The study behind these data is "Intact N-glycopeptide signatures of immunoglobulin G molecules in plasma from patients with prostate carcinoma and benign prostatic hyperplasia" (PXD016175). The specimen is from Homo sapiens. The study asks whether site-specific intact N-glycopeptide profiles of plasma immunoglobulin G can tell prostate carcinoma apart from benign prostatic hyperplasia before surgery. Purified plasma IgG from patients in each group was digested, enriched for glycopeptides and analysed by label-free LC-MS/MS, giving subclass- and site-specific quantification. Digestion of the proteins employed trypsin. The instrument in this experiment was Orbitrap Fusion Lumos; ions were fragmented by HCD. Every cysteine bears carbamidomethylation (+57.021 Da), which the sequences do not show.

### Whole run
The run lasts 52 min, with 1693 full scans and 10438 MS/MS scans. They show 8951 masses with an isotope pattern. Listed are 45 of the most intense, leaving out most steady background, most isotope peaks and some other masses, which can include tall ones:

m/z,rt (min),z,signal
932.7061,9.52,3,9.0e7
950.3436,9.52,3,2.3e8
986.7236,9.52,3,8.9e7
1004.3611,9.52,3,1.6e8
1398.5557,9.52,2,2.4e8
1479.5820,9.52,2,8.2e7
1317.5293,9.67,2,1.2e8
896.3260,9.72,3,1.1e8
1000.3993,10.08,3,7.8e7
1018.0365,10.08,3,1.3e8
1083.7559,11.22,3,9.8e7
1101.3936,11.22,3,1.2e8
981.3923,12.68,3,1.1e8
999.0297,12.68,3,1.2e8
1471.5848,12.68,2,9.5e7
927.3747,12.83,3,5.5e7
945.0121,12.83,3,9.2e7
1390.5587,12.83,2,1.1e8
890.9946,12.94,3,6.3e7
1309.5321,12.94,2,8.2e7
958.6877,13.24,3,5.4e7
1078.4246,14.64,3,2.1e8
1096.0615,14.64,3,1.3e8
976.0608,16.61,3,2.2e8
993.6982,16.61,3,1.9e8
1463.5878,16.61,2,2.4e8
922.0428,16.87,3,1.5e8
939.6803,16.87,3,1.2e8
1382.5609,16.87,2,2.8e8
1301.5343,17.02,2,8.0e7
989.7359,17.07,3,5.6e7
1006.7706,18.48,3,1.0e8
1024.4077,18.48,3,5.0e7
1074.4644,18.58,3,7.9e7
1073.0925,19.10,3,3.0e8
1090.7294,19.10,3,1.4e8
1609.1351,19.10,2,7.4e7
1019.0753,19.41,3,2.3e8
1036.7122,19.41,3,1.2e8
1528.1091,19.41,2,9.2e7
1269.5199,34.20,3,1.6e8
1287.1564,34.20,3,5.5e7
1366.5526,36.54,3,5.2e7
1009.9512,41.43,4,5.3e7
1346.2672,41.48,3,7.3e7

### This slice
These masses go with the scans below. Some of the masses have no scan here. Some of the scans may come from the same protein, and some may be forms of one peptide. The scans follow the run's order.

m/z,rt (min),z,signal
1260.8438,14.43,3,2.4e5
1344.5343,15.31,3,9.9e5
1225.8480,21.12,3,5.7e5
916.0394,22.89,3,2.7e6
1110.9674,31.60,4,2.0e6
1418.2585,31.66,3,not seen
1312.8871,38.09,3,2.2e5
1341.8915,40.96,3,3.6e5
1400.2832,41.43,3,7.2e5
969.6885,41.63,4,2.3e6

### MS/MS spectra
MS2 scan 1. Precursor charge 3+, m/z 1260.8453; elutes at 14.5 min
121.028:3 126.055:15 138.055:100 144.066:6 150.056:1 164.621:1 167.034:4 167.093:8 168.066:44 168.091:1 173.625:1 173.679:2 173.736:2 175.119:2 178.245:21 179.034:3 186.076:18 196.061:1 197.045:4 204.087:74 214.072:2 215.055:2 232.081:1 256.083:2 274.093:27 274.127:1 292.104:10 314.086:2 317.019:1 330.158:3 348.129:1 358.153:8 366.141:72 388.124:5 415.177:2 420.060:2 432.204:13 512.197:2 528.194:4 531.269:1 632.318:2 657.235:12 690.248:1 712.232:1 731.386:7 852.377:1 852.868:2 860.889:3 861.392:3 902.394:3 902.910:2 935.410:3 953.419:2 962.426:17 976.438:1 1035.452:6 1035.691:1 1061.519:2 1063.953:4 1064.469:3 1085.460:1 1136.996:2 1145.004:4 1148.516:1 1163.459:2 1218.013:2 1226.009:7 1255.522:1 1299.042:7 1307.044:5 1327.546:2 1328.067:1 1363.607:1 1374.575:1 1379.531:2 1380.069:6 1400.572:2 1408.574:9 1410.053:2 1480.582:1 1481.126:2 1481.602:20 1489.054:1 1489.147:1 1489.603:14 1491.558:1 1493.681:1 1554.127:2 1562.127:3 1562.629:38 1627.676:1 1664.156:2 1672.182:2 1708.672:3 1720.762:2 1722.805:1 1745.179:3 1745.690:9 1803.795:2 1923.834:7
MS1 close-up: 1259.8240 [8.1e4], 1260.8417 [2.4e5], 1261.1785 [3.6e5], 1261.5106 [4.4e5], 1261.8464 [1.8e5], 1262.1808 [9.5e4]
Annotation: no ion series assigned
Match: no peptide assigned

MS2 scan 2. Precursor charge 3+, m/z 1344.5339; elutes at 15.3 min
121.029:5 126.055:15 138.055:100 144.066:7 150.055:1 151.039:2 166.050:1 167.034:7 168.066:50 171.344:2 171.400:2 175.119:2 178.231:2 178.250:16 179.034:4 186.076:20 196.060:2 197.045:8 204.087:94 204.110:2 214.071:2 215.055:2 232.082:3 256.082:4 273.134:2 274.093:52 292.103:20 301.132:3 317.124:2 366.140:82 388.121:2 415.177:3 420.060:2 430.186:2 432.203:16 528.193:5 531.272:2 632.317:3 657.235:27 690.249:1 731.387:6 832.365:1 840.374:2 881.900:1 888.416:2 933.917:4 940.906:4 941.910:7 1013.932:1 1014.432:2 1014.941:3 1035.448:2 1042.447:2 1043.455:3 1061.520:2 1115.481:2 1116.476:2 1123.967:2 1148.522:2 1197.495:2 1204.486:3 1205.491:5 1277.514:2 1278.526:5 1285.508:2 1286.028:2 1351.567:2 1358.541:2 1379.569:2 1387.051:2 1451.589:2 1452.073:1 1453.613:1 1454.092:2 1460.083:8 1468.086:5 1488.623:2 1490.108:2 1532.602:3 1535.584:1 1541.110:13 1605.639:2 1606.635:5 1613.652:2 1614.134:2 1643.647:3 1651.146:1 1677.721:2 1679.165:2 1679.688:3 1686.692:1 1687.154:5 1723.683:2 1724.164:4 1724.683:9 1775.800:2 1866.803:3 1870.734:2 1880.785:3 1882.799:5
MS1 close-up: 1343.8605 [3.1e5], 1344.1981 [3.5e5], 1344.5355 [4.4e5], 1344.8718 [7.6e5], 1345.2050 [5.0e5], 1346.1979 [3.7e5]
Annotation:
* 138.055 = HexNAc fragment oxonium
* 204.087 = HexNAc oxonium
* 366.140 = HexHexNAc oxonium
* 274.093 = NeuAc-H2O oxonium
* 168.066 = HexNAc-2H2O oxonium
* 657.235 = HexHexNAcNeuAc oxonium
* 292.103 = NeuAc oxonium
* 186.076 = HexNAc-H2O oxonium
* 432.203 = y3
* 144.066 = HexNAc fragment oxonium
* 731.387 = y6
* 1278.526 = Y5++
* 528.193 = Hex2HexNAc oxonium
* 933.917 = Y1++
* 301.132 = b2
* 1866.803 = Y1
* 632.317 = y5
* 415.177 = y3-NH3
* 1035.448 = Y2++
* 273.134 = a2
* 1116.476 = b10-NH3
* 1014.432 = b9-H2O
* 1197.495 = Y4++
* 175.119 = y1
* 1115.481 = b10-H2O
* 1148.522 = y10
* 531.272 = y4
* 1061.520 = y9
* 832.365 = Y0++
Match: HYTNSSQDVTVPCR carrying about 2368 Da of N-glycan of unsettled composition
Estimated confidence: probable
Source protein: Immunoglobulin alpha-2 heavy chain (P0DOX2) (or a close relative)

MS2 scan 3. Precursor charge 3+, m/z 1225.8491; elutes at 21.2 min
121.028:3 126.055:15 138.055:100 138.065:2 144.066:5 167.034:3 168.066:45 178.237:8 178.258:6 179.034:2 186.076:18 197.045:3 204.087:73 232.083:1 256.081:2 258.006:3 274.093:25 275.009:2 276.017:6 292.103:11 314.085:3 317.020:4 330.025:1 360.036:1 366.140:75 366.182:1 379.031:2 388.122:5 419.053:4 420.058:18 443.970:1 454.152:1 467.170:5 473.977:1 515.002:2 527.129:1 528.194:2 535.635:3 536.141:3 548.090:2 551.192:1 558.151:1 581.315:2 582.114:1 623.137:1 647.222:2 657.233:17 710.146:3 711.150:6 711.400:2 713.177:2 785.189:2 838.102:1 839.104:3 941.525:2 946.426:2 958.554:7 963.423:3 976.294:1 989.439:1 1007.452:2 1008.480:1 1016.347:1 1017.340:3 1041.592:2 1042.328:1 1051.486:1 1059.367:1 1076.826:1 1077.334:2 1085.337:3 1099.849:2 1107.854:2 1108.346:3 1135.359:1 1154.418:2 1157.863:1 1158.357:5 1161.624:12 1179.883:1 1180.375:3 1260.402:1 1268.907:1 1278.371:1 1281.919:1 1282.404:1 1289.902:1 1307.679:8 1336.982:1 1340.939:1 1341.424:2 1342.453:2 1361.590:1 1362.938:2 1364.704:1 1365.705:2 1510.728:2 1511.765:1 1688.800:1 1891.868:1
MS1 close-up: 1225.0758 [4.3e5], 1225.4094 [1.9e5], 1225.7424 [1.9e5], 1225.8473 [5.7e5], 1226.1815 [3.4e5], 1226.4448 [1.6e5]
Annotation: no ion series assigned
Match: unknown

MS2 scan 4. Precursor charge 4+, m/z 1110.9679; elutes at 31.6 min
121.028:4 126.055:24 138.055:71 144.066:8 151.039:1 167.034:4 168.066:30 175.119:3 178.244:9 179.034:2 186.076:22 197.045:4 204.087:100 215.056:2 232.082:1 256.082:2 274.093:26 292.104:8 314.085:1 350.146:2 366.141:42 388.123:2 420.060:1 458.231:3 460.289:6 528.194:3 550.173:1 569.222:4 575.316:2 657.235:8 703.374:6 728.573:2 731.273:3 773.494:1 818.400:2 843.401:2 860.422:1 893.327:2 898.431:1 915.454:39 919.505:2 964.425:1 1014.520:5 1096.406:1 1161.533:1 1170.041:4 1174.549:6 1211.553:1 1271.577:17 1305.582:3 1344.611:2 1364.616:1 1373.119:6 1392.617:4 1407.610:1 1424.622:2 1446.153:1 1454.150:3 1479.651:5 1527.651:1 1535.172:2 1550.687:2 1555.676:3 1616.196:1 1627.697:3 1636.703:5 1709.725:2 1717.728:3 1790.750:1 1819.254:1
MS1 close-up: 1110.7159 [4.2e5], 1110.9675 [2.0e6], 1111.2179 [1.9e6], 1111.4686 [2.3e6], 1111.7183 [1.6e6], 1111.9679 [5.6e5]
Annotation:
* 204.087 = HexNAc oxonium
* 138.055 = HexNAc fragment oxonium
* 366.141 = HexHexNAc oxonium
* 915.454 = y8
* 168.066 = HexNAc-2H2O oxonium
* 274.093 = NeuAc-H2O oxonium
* 186.076 = HexNAc-H2O oxonium
* 1271.577 = Y1++
* 657.235 = HexHexNAcNeuAc oxonium
* 292.104 = NeuAc oxonium
* 144.066 = HexNAc fragment oxonium
* 1373.119 = Y2++
* 703.374 = y6
* 1174.549 = y10
* 460.289 = y4
* 1636.703 = b15
* 1014.520 = y9
* 1479.651 = y13
* 1392.617 = y12
* 1170.041 = Y0++
* 1454.150 = Y3++
* 175.119 = y1
* 528.194 = Hex2HexNAc oxonium
* 1305.582 = y11
* 458.231 = y8++
* 1535.172 = Y4++
* 1424.622 = b13
* 1550.687 = y14
* 843.401 = b8-NH3
* 575.316 = y5
* 1344.611 = Y1+Fuc++
* 818.400 = y7
* 1446.153 = Y2+Fuc++
* 964.425 = Y2+Fuc+++
* 898.431 = y8-NH3
* 1407.610 = b13-NH3
* 860.422 = b8
* 1616.196 = Y5++
Match: GLTFQQN(+2100.76)ASSMCVPDQDTAIR selected as M+1
Estimated confidence: probable
Source protein: Immunoglobulin heavy constant mu (IGHM, P01871) (or a close relative)

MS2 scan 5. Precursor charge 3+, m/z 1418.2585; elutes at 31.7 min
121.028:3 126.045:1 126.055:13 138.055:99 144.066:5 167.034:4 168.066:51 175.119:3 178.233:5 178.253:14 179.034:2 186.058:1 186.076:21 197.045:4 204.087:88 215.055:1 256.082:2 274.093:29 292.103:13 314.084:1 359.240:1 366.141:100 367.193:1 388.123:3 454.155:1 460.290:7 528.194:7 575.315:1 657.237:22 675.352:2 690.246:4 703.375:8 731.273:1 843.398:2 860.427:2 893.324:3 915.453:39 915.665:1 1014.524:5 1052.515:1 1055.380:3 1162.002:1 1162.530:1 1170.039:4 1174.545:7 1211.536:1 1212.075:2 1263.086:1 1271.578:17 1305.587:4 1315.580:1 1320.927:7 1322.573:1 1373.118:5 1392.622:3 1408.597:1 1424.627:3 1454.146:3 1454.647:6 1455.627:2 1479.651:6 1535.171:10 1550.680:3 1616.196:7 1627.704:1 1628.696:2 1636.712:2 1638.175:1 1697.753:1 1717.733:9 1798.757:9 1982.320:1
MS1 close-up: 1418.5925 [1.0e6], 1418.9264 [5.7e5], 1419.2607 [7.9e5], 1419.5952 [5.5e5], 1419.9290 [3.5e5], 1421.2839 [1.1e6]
Annotation:
* 366.141 = HexHexNAc oxonium
* 138.055 = HexNAc fragment oxonium
* 204.087 = HexNAc oxonium
* 168.066 = HexNAc-2H2O oxonium
* 915.453 = y8
* 274.093 = NeuAc-H2O oxonium
* 657.237 = HexHexNAcNeuAc oxonium
* 186.076 = HexNAc-H2O oxonium
* 1271.578 = Y1++
* 292.103 = NeuAc oxonium
* 1535.171 = Y4++
* 703.375 = y6
* 528.194 = Hex2HexNAc oxonium
* 1616.196 = Y5++
* 460.290 = y4
* 1174.545 = y10
* 1454.647 = Y3++ iso1
* 1479.651 = y13
* 144.066 = HexNAc fragment oxonium
* 1373.118 = Y2++
* 1014.524 = y9
* 1170.039 = Y0++
* 1305.587 = y11
* 1392.622 = y12
* 175.119 = y1
* 1424.627 = b13
* 1550.680 = y14
* 1454.146 = Y3++
* 1636.712 = b15
* 860.427 = b8
* 843.398 = b8-NH3
* 675.352 = b6
* 575.315 = y5
* 359.240 = y3
Match: GLTFQQN(+1913.68)ASSMCVPDQDTAIR
Estimated confidence: probable
Source protein: Immunoglobulin heavy constant mu (IGHM, P01871) (or a close relative)

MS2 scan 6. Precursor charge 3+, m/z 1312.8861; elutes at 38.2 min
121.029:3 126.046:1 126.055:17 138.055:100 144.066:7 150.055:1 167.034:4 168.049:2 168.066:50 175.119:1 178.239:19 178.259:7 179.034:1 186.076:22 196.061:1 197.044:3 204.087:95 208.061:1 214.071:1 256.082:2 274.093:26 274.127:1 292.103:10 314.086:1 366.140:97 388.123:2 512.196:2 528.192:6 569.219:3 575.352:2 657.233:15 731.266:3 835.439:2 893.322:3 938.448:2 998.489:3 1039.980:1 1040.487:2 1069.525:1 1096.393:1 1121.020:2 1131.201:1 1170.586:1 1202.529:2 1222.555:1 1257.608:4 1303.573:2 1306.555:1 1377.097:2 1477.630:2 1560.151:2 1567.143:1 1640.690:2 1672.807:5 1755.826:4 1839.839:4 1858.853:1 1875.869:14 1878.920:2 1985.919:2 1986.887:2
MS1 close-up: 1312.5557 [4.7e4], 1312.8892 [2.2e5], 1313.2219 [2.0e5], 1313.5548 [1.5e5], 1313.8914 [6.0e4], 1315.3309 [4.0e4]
Annotation:
* 138.055 = HexNAc fragment oxonium
* 366.140 = HexHexNAc oxonium
* 204.087 = HexNAc oxonium
* 168.066 = HexNAc-2H2O oxonium
* 274.093 = NeuAc-H2O oxonium
* 186.076 = HexNAc-H2O oxonium
* 657.233 = HexHexNAcNeuAc oxonium
* 1875.869 = Y1
* 292.103 = NeuAc oxonium
* 144.066 = HexNAc fragment oxonium
* 528.192 = Hex2HexNAc oxonium
* 1672.807 = Y0
* 1257.608 = y11
* 998.489 = y8
* 938.448 = Y1++
* 1040.487 = Y2++ iso1
* 575.352 = y5
* 512.196 = HexHexNAcFuc oxonium
* 835.439 = y7
* 1121.020 = Y3++
* 1170.586 = y10
* 1069.525 = y9
* 175.119 = y1
* 1039.980 = Y2++
Match: N(+2262.81)TSISTAYMELSSLR selected as M+1
Estimated confidence: probable
Source protein: Immunoglobulin heavy variable 1-8 (IGHV1-8, P0DP01)

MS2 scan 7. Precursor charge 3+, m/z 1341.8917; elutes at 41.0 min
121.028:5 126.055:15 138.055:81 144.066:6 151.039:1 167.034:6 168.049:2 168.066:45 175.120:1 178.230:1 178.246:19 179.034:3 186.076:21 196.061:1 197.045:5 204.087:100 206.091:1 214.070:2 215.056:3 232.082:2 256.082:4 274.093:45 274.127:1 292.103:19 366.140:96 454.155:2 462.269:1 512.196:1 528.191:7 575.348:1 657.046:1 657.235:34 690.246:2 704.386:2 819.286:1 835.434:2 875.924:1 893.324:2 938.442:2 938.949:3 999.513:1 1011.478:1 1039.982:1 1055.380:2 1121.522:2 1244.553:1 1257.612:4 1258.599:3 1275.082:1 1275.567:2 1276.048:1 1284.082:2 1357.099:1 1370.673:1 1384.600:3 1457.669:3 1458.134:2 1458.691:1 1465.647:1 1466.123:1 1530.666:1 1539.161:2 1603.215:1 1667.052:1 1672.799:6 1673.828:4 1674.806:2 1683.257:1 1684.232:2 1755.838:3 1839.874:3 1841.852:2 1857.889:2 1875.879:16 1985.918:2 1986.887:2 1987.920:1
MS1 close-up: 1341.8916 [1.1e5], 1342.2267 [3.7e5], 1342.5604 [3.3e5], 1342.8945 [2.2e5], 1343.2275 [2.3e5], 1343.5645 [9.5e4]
Annotation:
* 204.087 = HexNAc oxonium
* 366.140 = HexHexNAc oxonium
* 138.055 = HexNAc fragment oxonium
* 168.066 = HexNAc-2H2O oxonium
* 274.093 = NeuAc-H2O oxonium
* 657.235 = HexHexNAcNeuAc oxonium
* 186.076 = HexNAc-H2O oxonium
* 292.103 = NeuAc oxonium
* 1875.879 = Y1
* 528.191 = Hex2HexNAc oxonium
* 1672.799 = Y0
* 144.066 = HexNAc fragment oxonium
* 1257.612 = y11
* 938.949 = Y1++ iso1
* 938.442 = Y1++
* 704.386 = y6
* 835.434 = y7
* 175.120 = y1
* 1011.478 = Y1+Fuc++
* 575.348 = y5
* 462.269 = y4
* 512.196 = HexHexNAcFuc oxonium
* 1039.982 = Y2++
* 1370.673 = y12
Match: N(+2350.83)TSISTAYMELSSLR
Estimated confidence: probable
Source protein: Immunoglobulin heavy variable 1-8 (IGHV1-8, P0DP01)

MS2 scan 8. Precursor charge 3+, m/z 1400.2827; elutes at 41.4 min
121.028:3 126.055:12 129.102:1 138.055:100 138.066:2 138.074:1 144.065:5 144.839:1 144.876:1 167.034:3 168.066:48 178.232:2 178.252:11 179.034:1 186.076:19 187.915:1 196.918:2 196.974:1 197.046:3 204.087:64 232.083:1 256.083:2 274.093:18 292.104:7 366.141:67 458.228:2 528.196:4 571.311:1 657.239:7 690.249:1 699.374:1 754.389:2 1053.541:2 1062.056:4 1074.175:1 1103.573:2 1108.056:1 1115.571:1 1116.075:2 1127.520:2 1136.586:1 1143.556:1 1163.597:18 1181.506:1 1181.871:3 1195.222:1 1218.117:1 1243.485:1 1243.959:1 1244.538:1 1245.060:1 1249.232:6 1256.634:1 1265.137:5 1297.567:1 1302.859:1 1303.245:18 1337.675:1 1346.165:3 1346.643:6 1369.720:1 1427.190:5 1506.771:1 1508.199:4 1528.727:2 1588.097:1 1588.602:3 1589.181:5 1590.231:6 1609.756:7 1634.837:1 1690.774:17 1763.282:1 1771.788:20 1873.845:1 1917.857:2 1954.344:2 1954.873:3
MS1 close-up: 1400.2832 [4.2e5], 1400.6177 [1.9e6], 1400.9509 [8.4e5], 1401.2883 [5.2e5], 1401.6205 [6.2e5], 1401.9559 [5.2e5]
Annotation:
* 138.055 = HexNAc fragment oxonium
* 366.141 = HexHexNAc oxonium
* 204.087 = HexNAc oxonium
* 168.066 = HexNAc-2H2O oxonium
* 186.076 = HexNAc-H2O oxonium
* 1163.597 = Y1++
* 274.093 = NeuAc-H2O oxonium
* 657.239 = HexHexNAcNeuAc oxonium
* 292.104 = NeuAc oxonium
* 1265.137 = Y2++
* 1427.190 = Y4++
* 144.065 = HexNAc fragment oxonium
* 528.196 = Hex2HexNAc oxonium
* 1508.199 = Y5++
* 1062.056 = Y0++
* 1346.165 = Y3++
* 458.228 = b4
* 754.389 = y6
* 1369.720 = b12
* 1143.556 = b10
* 571.311 = b5
* 1634.837 = b14
* 129.102 = y1-H2O
* 1506.771 = b13
* 699.374 = b6
* 1256.634 = b11
Match: VDKDLQSLEDILHQVEN(+2075.73)K
Estimated confidence: probable
Source protein: Fibrinogen gamma chain (FGG, P02679)

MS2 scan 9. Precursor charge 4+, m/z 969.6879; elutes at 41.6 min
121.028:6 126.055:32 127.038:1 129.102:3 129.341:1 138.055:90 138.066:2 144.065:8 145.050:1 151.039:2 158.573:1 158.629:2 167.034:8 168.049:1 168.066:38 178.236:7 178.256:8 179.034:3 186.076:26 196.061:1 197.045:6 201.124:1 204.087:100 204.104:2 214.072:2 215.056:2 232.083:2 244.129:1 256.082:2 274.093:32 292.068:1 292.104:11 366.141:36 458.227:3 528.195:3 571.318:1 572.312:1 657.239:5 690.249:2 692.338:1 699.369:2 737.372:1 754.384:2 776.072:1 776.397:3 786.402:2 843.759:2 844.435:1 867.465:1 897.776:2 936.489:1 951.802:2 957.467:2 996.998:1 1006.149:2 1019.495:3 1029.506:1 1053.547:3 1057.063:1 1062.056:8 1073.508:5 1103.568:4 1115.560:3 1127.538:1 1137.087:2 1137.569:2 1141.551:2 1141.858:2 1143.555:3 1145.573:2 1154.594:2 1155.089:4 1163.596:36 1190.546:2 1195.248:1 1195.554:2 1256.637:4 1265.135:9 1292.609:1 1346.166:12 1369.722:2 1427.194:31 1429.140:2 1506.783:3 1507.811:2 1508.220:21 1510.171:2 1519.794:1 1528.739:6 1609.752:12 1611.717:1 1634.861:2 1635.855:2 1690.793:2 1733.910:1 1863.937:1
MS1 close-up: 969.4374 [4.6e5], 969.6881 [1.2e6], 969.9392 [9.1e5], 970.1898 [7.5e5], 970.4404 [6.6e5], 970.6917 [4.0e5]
Annotation:
* 204.087 = HexNAc oxonium
* 138.055 = HexNAc fragment oxonium
* 168.066 = HexNAc-2H2O oxonium
* 1163.596 = Y1++
* 366.141 = HexHexNAc oxonium
* 274.093 = NeuAc-H2O oxonium
* 1427.194 = Y4++
* 186.076 = HexNAc-H2O oxonium
* 1508.220 = Y5++
* 1346.166 = Y3++
* 292.104 = NeuAc oxonium
* 1265.135 = Y2++
* 144.065 = HexNAc fragment oxonium
* 1062.056 = Y0++
* 657.239 = HexHexNAcNeuAc oxonium
* 1256.637 = b11
* 528.195 = Hex2HexNAc oxonium
* 458.227 = b4
* 129.102 = y1-H2O
* 1115.560 = a10
* 1506.783 = b13
* 1143.555 = b10
* 1635.855 = b14 iso1
* 897.776 = Y3+++
* 843.759 = Y2+++
* 1634.861 = b14
* 1369.722 = b12
* 951.802 = Y4+++
* 786.402 = b7
* 699.369 = b6
* 754.384 = y6
* 571.318 = b5
* 867.465 = y7
* 1733.910 = b15
* 244.129 = y2-NH3
* 776.072 = Y1+++
* 201.124 = internal SL
Match: VDKDLQSLEDILHQVEN(+1751.62)K selected as M+1
Estimated confidence: probable
Source protein: Fibrinogen gamma chain (FGG, P02679)

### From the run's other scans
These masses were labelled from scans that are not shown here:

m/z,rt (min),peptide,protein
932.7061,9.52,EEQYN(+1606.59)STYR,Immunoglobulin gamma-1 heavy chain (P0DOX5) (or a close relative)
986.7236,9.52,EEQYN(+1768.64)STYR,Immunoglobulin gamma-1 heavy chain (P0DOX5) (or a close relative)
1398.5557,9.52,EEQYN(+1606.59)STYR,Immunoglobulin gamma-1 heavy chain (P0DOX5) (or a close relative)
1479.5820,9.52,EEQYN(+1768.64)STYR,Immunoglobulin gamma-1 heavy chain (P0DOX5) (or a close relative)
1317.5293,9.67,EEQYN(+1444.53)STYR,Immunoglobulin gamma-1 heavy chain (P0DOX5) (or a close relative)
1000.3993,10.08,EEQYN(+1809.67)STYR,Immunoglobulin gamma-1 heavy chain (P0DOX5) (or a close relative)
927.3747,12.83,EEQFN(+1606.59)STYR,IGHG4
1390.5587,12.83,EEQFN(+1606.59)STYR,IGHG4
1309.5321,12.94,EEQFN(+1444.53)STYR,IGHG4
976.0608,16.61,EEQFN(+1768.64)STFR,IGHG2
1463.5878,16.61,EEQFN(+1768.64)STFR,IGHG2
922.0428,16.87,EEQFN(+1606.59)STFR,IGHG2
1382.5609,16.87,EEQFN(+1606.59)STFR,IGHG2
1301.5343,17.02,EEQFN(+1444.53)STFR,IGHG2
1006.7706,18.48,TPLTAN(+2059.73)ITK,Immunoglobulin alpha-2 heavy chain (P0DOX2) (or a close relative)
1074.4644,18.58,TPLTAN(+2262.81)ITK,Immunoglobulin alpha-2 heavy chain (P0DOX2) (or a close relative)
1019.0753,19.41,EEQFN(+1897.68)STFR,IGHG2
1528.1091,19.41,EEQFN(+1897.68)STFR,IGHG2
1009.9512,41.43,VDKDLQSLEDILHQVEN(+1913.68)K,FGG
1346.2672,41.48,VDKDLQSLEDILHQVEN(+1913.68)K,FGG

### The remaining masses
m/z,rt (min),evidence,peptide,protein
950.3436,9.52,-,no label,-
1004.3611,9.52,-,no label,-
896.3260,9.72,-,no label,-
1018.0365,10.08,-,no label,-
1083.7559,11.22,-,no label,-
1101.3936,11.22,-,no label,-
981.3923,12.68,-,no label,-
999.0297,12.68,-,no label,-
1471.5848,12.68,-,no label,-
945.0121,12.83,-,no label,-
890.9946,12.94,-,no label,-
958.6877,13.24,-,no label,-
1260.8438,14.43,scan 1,no label,-
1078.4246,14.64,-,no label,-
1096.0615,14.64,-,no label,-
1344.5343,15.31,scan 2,HYTNSSQDVTVPCR plus an N-glycan near 2368 Da; its composition is open,Immunoglobulin alpha-2 heavy chain (P0DOX2) (or a close relative)
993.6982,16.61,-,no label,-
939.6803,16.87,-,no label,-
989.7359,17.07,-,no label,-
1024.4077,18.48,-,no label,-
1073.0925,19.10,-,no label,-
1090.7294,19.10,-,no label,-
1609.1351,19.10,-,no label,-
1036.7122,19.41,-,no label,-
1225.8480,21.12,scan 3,no label,-
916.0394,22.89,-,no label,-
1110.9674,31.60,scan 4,GLTFQQN(+2100.76)ASSMCVPDQDTAIR selected as M+1,IGHM (or a close relative)
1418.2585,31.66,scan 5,GLTFQQN(+1913.68)ASSMCVPDQDTAIR,IGHM (or a close relative)
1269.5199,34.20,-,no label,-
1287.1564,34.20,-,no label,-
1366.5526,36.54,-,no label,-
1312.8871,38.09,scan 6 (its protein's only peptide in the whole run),N(+2262.81)TSISTAYMELSSLR selected as M+1,IGHV1-8 (rests on one peptide)
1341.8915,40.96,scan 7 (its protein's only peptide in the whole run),N(+2350.83)TSISTAYMELSSLR,IGHV1-8 (rests on one peptide)
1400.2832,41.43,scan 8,VDKDLQSLEDILHQVEN(+2075.73)K,FGG
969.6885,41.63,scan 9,VDKDLQSLEDILHQVEN(+1751.62)K selected as M+1,FGG